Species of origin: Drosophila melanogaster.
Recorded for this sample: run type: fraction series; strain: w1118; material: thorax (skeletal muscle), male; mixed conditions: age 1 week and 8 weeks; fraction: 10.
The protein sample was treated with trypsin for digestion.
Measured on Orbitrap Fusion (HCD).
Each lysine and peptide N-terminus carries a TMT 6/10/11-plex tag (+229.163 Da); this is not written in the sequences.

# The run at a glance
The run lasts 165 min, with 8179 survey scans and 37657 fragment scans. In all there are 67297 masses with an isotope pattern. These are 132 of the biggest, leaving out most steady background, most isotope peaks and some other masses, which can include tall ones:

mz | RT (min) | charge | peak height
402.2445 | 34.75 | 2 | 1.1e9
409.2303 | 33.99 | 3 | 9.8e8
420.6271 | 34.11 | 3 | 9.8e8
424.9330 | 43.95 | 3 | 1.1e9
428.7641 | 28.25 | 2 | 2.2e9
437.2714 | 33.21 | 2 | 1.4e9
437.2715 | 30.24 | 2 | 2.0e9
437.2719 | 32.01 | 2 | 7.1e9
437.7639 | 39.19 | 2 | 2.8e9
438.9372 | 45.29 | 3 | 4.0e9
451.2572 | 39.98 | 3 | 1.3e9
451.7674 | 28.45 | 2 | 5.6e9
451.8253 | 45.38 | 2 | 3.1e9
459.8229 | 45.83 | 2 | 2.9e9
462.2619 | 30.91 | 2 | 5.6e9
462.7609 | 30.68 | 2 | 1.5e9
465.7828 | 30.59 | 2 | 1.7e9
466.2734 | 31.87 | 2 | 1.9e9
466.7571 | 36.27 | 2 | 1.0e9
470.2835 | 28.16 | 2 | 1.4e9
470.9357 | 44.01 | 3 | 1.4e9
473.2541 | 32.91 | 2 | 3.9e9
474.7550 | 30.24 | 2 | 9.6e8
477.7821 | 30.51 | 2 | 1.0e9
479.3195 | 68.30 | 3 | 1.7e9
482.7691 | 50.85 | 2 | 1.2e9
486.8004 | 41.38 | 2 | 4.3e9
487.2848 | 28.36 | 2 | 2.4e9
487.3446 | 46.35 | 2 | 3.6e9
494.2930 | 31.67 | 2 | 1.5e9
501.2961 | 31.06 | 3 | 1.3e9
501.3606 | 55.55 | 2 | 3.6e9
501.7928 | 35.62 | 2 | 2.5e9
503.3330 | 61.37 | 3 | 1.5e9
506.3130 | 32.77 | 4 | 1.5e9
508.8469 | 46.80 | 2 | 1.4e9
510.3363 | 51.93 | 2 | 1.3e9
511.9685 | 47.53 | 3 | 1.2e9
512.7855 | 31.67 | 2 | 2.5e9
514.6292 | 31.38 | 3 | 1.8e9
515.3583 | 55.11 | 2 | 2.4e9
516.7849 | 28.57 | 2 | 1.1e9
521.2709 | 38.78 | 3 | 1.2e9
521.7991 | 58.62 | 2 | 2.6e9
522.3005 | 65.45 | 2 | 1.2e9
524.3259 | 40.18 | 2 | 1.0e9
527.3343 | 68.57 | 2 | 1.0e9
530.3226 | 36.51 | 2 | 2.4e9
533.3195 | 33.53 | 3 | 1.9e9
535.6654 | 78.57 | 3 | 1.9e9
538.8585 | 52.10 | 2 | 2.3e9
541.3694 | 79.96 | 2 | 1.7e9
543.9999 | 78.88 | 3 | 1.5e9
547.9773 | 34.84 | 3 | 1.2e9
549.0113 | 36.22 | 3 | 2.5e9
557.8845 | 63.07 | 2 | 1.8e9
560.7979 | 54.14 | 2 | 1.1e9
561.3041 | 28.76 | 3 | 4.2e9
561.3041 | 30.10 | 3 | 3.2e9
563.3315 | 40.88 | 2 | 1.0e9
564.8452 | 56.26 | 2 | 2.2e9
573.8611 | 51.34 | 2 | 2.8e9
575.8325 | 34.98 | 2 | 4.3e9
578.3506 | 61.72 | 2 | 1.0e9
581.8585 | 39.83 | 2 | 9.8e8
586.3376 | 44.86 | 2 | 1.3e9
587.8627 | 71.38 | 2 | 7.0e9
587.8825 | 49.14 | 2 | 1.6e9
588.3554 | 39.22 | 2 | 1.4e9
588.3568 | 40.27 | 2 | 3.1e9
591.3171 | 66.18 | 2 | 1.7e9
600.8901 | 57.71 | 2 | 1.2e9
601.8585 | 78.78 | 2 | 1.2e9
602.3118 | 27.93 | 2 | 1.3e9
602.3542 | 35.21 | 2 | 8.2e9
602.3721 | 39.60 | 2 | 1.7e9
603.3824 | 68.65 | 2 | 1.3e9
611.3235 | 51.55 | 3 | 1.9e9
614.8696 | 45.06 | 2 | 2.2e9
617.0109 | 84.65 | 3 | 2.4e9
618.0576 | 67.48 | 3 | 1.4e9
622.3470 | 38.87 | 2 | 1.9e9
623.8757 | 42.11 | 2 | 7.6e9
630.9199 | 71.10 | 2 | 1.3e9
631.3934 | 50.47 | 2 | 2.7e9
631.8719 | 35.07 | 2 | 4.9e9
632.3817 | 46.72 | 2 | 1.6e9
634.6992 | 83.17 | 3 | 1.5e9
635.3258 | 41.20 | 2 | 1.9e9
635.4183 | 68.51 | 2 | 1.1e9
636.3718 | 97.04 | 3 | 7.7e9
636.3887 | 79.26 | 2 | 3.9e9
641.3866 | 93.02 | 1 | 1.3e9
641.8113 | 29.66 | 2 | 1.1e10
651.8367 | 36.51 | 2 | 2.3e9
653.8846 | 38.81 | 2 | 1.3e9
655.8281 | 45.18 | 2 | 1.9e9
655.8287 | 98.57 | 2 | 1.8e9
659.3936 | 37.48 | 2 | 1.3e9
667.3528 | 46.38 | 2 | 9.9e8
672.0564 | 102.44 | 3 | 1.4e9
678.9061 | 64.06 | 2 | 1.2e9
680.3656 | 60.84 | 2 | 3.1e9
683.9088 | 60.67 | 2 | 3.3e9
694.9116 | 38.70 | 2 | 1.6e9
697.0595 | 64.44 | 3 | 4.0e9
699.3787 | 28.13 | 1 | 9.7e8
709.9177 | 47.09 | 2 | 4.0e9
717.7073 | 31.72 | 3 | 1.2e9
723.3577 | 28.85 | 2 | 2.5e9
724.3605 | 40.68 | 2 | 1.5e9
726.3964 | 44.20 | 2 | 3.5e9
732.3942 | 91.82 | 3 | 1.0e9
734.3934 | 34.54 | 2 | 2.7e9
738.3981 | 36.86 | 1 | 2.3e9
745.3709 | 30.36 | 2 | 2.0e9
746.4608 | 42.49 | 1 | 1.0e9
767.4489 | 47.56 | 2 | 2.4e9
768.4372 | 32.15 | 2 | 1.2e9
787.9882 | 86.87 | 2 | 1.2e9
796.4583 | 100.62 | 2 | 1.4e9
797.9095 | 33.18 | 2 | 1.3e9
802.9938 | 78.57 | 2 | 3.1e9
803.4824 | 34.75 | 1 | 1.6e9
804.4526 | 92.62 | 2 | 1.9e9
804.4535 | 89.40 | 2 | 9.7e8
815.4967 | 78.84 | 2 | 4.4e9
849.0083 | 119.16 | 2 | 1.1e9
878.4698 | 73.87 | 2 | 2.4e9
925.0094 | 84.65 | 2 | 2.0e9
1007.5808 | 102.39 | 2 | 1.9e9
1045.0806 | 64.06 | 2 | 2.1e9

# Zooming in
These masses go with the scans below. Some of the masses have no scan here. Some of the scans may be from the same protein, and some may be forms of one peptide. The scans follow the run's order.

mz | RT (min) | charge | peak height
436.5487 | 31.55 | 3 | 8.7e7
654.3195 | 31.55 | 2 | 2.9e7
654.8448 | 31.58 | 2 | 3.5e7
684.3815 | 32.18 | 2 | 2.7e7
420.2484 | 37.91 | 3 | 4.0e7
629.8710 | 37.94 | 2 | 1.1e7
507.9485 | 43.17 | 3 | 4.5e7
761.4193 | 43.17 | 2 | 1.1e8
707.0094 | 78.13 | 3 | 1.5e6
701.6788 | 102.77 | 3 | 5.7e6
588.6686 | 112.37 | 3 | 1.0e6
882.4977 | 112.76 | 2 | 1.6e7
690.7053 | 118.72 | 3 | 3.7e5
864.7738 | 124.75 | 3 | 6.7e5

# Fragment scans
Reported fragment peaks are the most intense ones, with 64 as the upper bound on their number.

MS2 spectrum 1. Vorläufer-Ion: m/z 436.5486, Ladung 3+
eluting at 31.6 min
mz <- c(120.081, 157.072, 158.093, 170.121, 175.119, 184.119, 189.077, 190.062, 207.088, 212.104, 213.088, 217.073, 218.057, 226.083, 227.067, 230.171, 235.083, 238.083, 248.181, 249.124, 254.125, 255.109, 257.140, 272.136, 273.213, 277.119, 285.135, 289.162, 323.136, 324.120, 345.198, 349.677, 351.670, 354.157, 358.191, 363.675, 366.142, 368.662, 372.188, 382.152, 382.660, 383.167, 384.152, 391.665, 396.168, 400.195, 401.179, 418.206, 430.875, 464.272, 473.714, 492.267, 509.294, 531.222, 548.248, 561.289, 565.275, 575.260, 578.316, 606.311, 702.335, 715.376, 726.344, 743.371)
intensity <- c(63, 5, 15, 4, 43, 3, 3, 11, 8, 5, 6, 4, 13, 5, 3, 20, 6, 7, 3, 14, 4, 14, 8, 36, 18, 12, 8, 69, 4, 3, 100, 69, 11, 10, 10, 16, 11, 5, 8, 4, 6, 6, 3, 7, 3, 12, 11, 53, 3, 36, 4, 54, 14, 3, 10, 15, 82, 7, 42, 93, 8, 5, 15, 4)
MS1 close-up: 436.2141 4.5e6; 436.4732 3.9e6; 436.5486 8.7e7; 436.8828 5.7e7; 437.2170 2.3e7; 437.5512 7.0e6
Fragment annotation:
- 175.119: y1+
- 289.162: y2+
- 418.206: y3+
- 565.275: y4+
- 702.335: y5+
- 351.670: y5++
- 345.198: b1+
- 492.267: b2+
- 606.311: b3+
- 743.371: b4+
- 372.188: b4++
- 158.093: y1-NH3+
- 272.136: y2-NH3+
- 400.195: y3-H2O+
- 401.179: y3-NH3+
- 548.248: y4-NH3+
- 473.714: y7-NH3++
- 726.344: b4-NH3+
- 363.675: b4-NH3++
- 464.272: a2+
- 578.316: a3+
- 715.376: a4+
- 430.875: p-NH3+++
- 249.124: internal-FE-CO
- 257.140: internal-HF-CO
- 277.119: internal-FE
- 285.135: internal-HF
- 120.081: immonium F
- 230.171: tag ion
Top hit: DFNHFENR
Match probability: 0.99
Not ruled out: nothing close

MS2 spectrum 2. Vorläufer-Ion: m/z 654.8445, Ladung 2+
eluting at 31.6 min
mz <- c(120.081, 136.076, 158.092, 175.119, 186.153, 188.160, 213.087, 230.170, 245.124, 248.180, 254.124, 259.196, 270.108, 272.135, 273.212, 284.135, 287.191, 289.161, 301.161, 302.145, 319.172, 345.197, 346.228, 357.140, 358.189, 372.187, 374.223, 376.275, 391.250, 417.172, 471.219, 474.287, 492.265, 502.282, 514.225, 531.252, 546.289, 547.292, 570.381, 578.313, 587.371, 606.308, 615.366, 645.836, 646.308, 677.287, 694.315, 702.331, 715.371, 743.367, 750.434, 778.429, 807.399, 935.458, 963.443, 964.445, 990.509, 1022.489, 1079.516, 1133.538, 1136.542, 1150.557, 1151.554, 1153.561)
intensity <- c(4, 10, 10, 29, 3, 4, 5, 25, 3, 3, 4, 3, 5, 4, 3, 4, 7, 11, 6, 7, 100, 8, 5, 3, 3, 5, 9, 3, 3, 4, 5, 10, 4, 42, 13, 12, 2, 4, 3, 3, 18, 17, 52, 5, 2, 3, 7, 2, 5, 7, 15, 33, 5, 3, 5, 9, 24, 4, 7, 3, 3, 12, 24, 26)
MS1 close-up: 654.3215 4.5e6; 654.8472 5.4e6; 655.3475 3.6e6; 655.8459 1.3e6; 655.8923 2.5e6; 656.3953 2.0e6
Fragment annotation:
- 175.119: y1+
- 319.172: y3+
- 531.252: y5+
- 694.315: y6+
- 807.399: y7+
- 935.458: y8+
- 1022.489: y9+
- 287.191: b1+
- 374.223: b2+
- 502.282: b3+
- 615.366: b4+
- 778.429: b5+
- 990.509: b7+
- 158.092: y1-NH3+
- 245.124: y2-NH3+
- 301.161: y3-H2O+
- 302.145: y3-NH3+
- 417.172: y4-NH3+
- 514.225: y5-NH3+
- 677.287: y6-NH3+
- 259.196: a1+
- 346.228: a2+
- 474.287: a3+
- 587.371: a4+
- 750.434: a5+
- 645.836: p-H2O++
- 213.087: internal-PD
- 270.108: internal-PDG
- 357.140: internal-PDGS
- 136.076: immonium Y
- 230.170: tag ion
Top hit: GSQLYPDGSR
Match probability: 0.90
Not ruled out: nothing close

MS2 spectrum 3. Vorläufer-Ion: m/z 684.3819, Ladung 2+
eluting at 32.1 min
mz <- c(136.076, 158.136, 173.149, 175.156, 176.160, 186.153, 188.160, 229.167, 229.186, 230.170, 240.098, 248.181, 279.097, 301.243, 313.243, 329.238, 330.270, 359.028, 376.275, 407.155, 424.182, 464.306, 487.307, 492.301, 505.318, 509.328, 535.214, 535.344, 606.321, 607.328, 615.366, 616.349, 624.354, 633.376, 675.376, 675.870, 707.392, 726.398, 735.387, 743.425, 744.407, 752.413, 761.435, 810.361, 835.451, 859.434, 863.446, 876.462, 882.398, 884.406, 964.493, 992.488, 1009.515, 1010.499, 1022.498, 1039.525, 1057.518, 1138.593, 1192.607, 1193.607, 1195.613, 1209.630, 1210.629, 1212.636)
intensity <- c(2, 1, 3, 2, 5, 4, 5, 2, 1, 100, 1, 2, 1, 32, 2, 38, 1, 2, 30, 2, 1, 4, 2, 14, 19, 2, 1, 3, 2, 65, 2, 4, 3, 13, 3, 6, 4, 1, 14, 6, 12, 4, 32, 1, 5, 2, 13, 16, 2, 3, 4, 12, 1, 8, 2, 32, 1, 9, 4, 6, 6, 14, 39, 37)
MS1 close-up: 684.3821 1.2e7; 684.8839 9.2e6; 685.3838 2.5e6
Fragment annotation:
- 376.275: y1+
- 505.318: y2+
- 633.376: y3+
- 761.435: y4+
- 876.462: y5+
- 1039.525: y6+
- 329.238: b1+
- 492.301: b2+
- 607.328: b3+
- 735.387: b4+
- 863.446: b5+
- 992.488: b6+
- 487.307: y2-H2O+
- 615.366: y3-H2O+
- 616.349: y3-NH3+
- 743.425: y4-H2O+
- 744.407: y4-NH3+
- 859.434: y5-NH3+
- 1022.498: y6-NH3+
- 301.243: a1+
- 464.306: a2+
- 707.392: a4+
- 835.451: a5+
- 964.493: a6+
- 675.376: p-H2O++
- 675.870: p-NH3++
- 279.097: internal-YD
- 407.155: internal-YDQ
- 535.214: internal-YDQQ
- 136.076: immonium Y
- 230.170: tag ion
Top hit: VYDQQEK
Match probability: 0.75
Not ruled out: anything else - 0.25

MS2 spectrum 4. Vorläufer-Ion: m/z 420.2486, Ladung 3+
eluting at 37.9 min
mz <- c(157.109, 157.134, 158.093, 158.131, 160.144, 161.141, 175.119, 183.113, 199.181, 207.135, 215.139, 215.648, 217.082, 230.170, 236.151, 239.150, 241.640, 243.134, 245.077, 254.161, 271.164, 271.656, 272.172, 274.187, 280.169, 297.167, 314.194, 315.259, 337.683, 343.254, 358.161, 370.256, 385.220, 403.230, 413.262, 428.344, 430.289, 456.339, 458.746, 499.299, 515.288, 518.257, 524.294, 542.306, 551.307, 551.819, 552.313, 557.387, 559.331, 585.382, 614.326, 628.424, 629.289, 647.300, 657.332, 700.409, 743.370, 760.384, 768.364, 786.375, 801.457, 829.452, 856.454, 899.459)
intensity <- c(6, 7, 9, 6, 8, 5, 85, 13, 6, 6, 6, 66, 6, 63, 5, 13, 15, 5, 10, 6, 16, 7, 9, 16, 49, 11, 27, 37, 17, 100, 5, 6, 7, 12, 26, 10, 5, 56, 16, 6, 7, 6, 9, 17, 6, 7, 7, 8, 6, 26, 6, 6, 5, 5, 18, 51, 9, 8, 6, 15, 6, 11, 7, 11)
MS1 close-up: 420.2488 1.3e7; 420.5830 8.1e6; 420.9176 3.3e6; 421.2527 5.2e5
Fragment annotation:
- 175.119: y1+
- 430.289: y3+
- 215.648: y3++
- 559.331: y4+
- 280.169: y4++
- 337.683: y5++
- 458.746: y7++
- 343.254: b1+
- 456.339: b2+
- 585.382: b3+
- 700.409: b4+
- 829.452: b5+
- 157.109: y1-H2O+
- 158.093: y1-NH3+
- 314.194: y2-NH3+
- 413.262: y3-NH3+
- 207.135: y3-NH3++
- 542.306: y4-NH3+
- 271.164: y4-H2O++
- 271.656: y4-NH3++
- 657.332: y5-NH3+
- 786.375: y6-NH3+
- 899.459: y7-NH3+
- 315.259: a1+
- 428.344: a2+
- 557.387: a3+
- 801.457: a5+
- 215.139: internal-LE-CO
- 217.082: internal-ED-CO
- 243.134: internal-LE
- 245.077: internal-ED
- 358.161: internal-LED
- 385.220: internal-EVR
- 230.170: tag ion
Top hit: LLEDEVRR
Match probability: 0.99
Not ruled out: nothing close

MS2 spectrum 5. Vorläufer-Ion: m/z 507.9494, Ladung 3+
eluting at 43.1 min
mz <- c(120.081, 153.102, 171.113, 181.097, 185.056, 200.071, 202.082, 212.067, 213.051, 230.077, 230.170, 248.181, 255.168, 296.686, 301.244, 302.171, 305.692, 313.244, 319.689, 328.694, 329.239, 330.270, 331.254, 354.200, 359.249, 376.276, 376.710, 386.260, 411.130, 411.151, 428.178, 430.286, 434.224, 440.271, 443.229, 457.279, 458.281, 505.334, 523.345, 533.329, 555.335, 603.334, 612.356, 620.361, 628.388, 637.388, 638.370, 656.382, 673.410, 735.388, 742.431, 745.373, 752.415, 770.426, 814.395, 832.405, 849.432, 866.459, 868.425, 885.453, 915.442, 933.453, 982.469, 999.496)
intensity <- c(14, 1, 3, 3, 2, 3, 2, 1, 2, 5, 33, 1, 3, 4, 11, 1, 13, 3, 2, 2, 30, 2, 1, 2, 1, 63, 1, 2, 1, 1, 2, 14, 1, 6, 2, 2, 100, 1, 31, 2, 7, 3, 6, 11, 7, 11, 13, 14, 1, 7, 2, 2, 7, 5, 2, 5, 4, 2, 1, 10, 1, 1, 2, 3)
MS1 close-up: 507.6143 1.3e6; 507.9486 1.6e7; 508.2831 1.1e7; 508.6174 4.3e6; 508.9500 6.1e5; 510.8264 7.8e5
Fragment annotation:
- 376.276: y1+
- 523.345: y2+
- 637.388: y3+
- 752.415: y4+
- 376.710: y4++
- 866.459: y5+
- 329.239: b1+
- 458.281: b2+
- 555.335: b3+
- 656.382: b4+
- 770.426: b5+
- 885.453: b6+
- 999.496: b7+
- 359.249: y1-NH3+
- 505.334: y2-H2O+
- 620.361: y3-NH3+
- 735.388: y4-NH3+
- 849.432: y5-NH3+
- 440.271: b2-H2O+
- 638.370: b4-H2O+
- 868.425: b6-NH3+
- 982.469: b7-NH3+
- 301.244: a1+
- 430.286: a2+
- 628.388: a4+
- 742.431: a5+
- 202.082: internal-ND-CO
- 230.077: internal-ND
- 428.178: internal-PTND
- 120.081: immonium F
- 230.170: tag ion
Top hit: VEPTNDNFK
Match probability: 0.99
Not ruled out: nothing close

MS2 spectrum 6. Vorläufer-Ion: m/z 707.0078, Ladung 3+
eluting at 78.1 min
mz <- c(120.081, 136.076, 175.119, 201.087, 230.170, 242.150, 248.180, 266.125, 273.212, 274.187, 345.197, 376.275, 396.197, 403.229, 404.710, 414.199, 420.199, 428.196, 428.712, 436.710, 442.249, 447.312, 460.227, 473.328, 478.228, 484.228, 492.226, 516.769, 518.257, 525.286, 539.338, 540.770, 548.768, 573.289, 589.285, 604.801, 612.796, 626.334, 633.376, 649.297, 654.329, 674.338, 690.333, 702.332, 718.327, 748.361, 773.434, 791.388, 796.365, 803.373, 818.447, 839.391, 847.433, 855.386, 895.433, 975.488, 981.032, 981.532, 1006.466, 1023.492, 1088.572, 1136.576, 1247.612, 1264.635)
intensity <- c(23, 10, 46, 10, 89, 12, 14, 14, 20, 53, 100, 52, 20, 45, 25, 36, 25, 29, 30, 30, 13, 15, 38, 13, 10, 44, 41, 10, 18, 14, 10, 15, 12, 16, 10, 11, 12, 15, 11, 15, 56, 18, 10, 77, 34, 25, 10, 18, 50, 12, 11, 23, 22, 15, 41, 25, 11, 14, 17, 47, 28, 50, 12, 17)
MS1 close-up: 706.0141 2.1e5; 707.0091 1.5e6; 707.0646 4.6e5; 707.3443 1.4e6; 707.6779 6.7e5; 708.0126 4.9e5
Fragment annotation:
- 175.119: y1+
- 274.187: y2+
- 403.229: y3+
- 518.257: y4+
- 649.297: y5+
- 796.365: y6+
- 895.433: y7+
- 1023.492: y8+
- 1136.576: y9+
- 1264.635: y10+
- 839.391: y13++
- 345.197: b1+
- 442.249: b2+
- 589.285: b3+
- 718.327: b4+
- 855.386: b5+
- 428.196: b5++
- 492.226: b6++
- 548.768: b7++
- 612.796: b8++
- 1006.466: y8-NH3+
- 1247.612: y10-NH3+
- 525.286: b3-CH4SO+
- 654.329: b4-CH4SO+
- 791.388: b5-CH4SO+
- 690.333: a4+
- 242.150: internal-QL
- 266.125: internal-HQ
- 120.081: immonium F
- 230.170: tag ion
Top hit: DPM[Oxidation]EHQLQVFMDEVR
Match probability: 0.95
Not ruled out: nothing close

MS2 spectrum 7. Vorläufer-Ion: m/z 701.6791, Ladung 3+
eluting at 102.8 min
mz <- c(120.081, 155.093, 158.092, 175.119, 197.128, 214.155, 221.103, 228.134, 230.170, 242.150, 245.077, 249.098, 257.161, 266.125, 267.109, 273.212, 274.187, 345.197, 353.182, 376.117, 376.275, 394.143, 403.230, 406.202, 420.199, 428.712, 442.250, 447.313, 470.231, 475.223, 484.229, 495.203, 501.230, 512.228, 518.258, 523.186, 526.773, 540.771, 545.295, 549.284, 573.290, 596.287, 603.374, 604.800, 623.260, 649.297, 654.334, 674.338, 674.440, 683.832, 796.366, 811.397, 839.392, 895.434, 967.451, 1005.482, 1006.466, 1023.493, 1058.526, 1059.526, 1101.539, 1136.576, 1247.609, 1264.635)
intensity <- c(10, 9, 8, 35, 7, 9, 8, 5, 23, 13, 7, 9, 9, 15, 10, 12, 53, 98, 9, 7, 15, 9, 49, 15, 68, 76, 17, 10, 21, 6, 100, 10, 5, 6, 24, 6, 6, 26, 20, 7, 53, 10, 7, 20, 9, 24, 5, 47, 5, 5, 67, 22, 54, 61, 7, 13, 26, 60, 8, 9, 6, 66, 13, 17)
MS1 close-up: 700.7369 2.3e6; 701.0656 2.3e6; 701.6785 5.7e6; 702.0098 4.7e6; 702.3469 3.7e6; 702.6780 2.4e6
Against scan 6, this peptide measures about 15.99 Da lighter. The peaks in common include scan 6's y3+, y4+, y5+, y6+, y7+, y8+, y9+ and y10+. Shifted by that mass, divided by the ion's charge: that scan's b3+ to 573.290, b5+ to 839.392, b5++ to 420.199, b6++ to 484.229, b7++ to 540.771.
Fragment annotation:
- 175.119: y1+
- 274.187: y2+
- 403.230: y3+
- 518.258: y4+
- 649.297: y5+
- 796.366: y6+
- 895.434: y7+
- 1023.493: y8+
- 1136.576: y9+
- 1264.635: y10+
- 345.197: b1+
- 442.250: b2+
- 573.290: b3+
- 839.392: b5+
- 420.199: b5++
- 967.451: b6+
- 484.229: b6++
- 540.771: b7++
- 604.800: b8++
- 654.334: b9++
- 158.092: y1-NH3+
- 257.161: y2-NH3+
- 501.230: y4-NH3+
- 1005.482: y8-H2O+
- 1006.466: y8-NH3+
- 1247.609: y10-NH3+
- 475.223: b6-H2O++
- 596.287: b8-NH3++
- 545.295: a3+
- 811.397: a5+
- 214.155: internal-QL-CO
- 228.134: internal-QV
- 242.150: internal-QL
- 245.077: internal-DE
- 249.098: internal-EH-H2O
- 266.125: internal-HQ
- 267.109: internal-EH
- 376.117: internal-MDE
- 394.143: internal-FMD
- 495.203: internal-PMEH
- 523.186: internal-FMDE
- 623.260: internal-PMEHQ
- 120.081: immonium F
- 230.170: tag ion
Top hit: DPMEHQLQVFMDEVR
Match probability: 0.99
Not ruled out: nothing close

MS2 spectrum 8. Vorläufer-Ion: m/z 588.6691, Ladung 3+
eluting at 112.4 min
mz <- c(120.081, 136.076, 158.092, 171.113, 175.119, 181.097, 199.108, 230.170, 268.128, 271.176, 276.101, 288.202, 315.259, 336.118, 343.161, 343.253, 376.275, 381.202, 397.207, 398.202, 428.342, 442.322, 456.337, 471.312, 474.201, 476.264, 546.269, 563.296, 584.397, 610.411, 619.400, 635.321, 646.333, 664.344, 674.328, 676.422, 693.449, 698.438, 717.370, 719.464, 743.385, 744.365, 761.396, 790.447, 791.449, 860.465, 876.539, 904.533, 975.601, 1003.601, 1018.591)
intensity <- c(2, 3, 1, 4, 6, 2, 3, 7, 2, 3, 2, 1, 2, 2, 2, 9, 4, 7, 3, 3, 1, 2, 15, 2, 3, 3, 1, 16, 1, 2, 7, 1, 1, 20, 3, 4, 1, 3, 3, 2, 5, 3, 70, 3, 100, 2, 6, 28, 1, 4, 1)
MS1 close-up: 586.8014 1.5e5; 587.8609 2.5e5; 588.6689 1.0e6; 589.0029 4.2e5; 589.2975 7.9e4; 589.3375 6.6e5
Fragment annotation:
- 175.119: y1+
- 288.202: y2+
- 476.264: y4+
- 563.296: y5+
- 664.344: y6+
- 761.396: y7+
- 381.202: y7++
- 860.465: y8+
- 343.253: b1+
- 456.337: b2+
- 619.400: b3+
- 676.422: b4+
- 791.449: b5+
- 904.533: b6+
- 1003.601: b7+
- 158.092: y1-NH3+
- 271.176: y2-NH3+
- 546.269: y5-NH3+
- 646.333: y6-H2O+
- 743.385: y7-H2O+
- 744.365: y7-NH3+
- 315.259: a1+
- 428.342: a2+
- 876.539: a6+
- 975.601: a7+
- 171.113: internal-PT-CO
- 181.097: internal-PT-H2O
- 199.108: internal-PT
- 276.101: internal-SGM
- 336.118: internal-YGD
- 343.161: internal-PTSG
- 474.201: internal-PTSGM
- 136.076: immonium Y
- 230.170: tag ion
Top hit: LLYGDLVPTSGMIR
Match probability: 0.99
Not ruled out: nothing close

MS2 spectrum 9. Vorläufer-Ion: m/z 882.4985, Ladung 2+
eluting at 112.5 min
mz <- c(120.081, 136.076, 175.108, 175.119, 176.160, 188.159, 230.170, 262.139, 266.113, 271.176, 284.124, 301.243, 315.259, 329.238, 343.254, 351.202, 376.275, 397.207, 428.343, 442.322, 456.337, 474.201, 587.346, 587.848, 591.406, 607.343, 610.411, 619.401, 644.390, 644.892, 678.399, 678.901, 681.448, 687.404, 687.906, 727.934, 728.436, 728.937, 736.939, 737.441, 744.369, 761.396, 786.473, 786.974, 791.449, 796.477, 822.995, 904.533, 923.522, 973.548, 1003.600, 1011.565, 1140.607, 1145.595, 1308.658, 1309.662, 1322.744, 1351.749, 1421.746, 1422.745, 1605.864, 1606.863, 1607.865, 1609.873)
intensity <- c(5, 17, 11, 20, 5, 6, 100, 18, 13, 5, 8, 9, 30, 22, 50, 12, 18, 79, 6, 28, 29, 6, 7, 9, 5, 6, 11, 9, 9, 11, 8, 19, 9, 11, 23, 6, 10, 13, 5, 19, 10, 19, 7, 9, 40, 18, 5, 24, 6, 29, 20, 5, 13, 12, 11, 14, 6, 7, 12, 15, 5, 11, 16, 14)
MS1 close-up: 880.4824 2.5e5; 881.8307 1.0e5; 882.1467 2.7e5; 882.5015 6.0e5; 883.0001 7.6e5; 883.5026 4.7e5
Same neutral mass as scan 8, at another charge and at about the same time. Shared peaks include scan 8's b1+, b2+, b3+, b5+, b6+, b7+, y1+ and y7+.
Fragment annotation:
- 175.119: y1+
- 761.396: y7+
- 973.548: y9+
- 1145.595: y11+
- 1308.658: y12+
- 1421.746: y13+
- 343.254: b1+
- 456.337: b2+
- 619.401: b3+
- 791.449: b5+
- 904.533: b6+
- 1003.600: b7+
- 271.176: y2-NH3+
- 744.369: y7-NH3+
- 315.259: a1+
- 428.343: a2+
- 591.406: a3+
- 474.201: internal-PTSGM
- 136.076: immonium Y
- 230.170: tag ion
- 1309.662: y12+ 13C
- 1422.745: y13+ 13C
Top hit: LLYGDLVPTSGMIR
Match probability: 0.99
Not ruled out: nothing close

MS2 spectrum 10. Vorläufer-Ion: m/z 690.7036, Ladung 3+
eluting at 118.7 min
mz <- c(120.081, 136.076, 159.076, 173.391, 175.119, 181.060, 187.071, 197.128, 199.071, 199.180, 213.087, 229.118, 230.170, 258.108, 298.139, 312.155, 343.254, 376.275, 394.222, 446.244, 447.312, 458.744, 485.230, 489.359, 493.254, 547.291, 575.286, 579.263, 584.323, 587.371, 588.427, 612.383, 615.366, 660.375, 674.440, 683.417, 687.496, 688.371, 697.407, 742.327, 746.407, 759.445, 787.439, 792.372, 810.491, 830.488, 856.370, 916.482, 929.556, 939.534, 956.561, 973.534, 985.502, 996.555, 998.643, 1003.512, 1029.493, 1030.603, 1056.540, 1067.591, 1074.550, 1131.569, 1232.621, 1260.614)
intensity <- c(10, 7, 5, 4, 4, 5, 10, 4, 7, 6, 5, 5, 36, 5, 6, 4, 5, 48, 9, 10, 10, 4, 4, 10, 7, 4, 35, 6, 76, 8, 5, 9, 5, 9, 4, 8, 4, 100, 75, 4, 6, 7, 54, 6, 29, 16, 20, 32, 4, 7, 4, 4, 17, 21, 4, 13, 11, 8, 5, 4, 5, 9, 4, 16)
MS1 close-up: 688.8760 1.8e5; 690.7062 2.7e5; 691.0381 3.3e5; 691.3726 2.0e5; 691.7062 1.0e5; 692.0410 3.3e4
Fragment annotation:
- 175.119: y1+
- 612.383: y5+
- 683.417: y6+
- 830.488: y7+
- 929.556: y8+
- 1030.603: y9+
- 579.263: b3+
- 742.327: b4+
- 856.370: b5+
- 792.372: b5-CH4SO+
- 120.081: immonium F
- 136.076: immonium Y
- 230.170: tag ion
Top hit: M[Oxidation]DSYNLATVFAPNILR
Match probability: 0.90
Not ruled out: nothing close

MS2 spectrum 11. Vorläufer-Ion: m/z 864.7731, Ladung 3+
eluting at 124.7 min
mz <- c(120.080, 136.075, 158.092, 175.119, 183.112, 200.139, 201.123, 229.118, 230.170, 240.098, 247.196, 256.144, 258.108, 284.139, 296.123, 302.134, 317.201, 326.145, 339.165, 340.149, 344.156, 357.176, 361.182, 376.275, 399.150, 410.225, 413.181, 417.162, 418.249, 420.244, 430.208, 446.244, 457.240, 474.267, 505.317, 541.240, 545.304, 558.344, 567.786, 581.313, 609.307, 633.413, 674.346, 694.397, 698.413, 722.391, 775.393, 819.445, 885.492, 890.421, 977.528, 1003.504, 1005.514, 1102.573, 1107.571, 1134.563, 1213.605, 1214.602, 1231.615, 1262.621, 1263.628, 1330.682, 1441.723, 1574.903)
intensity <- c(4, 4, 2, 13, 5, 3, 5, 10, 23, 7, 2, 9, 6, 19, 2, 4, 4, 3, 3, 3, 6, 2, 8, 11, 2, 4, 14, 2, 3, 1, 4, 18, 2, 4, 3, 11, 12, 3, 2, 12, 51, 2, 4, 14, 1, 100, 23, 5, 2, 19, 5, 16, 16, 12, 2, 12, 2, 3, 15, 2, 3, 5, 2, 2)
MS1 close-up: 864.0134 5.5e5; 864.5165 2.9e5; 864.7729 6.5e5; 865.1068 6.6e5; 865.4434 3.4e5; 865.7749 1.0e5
Fragment annotation:
- 175.119: y1+
- 361.182: y3+
- 474.267: y4+
- 545.304: y5+
- 674.346: y6+
- 775.393: y7+
- 890.421: y8+
- 1003.504: y9+
- 1102.573: y10+
- 1231.615: y11+
- 1330.682: y12+
- 317.201: b1+
- 446.244: b2+
- 609.307: b3+
- 722.391: b4+
- 819.445: b5+
- 1005.514: b6+
- 1134.563: b7+
- 1262.621: b8+
- 158.092: y1-NH3+
- 344.156: y3-NH3+
- 457.240: y4-NH3+
- 1213.605: y11-H2O+
- 1441.723: y13-NH3+
- 418.249: a2+
- 581.313: a3+
- 694.397: a4+
- 977.528: a6+
- 201.123: internal-VE-CO
- 229.118: internal-VE
- 240.098: internal-EQ-H2O
- 256.144: internal-PW-CO
- 258.108: internal-EQ
- 284.139: internal-PW
- 302.134: internal-TEA
- 339.165: internal-EQV-H2O
- 357.176: internal-EQV
- 413.181: internal-PWE
- 417.162: internal-DTEA
- 541.240: internal-PWEQ
- 136.075: immonium Y
- 230.170: tag ion
Top hit: SEYLPWEQVEVLDTEALGER
Match probability: 0.99
Not ruled out: nothing close

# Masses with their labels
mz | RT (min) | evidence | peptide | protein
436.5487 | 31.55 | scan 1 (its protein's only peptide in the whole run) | DFNHFENR | Cyp6a17 (or a close relative) (rests on one peptide)
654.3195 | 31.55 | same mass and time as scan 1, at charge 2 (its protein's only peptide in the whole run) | DFNHFENR | Cyp6a17 (or a close relative) (rests on one peptide)
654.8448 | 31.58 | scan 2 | GSQLYPDGSR | AOX1
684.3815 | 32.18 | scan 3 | VYDQQEK (uncertain) | -
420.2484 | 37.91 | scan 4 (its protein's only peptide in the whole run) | LLEDEVRR | ND-SGDH (rests on one peptide)
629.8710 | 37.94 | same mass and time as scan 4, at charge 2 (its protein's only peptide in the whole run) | LLEDEVRR | ND-SGDH (rests on one peptide)
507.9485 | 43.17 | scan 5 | VEPTNDNFK | trol
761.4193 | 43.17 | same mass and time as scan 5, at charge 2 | VEPTNDNFK | trol
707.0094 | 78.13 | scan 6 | DPM[Oxidation]EHQLQVFMDEVR | eIF3l
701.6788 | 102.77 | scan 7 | DPMEHQLQVFMDEVR | eIF3l
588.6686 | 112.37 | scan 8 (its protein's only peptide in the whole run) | LLYGDLVPTSGMIR | ATP-binding cassette sub-family F member 2 (Q9VXR5) (rests on one peptide)
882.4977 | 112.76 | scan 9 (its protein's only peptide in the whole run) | LLYGDLVPTSGMIR | ATP-binding cassette sub-family F member 2 (Q9VXR5) (rests on one peptide)
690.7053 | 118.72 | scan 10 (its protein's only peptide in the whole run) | M[Oxidation]DSYNLATVFAPNILR | RhoGAP102A (rests on one peptide)
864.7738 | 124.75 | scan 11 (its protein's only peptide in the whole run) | SEYLPWEQVEVLDTEALGER | RH33377p (Q9VTY5) (rests on one peptide)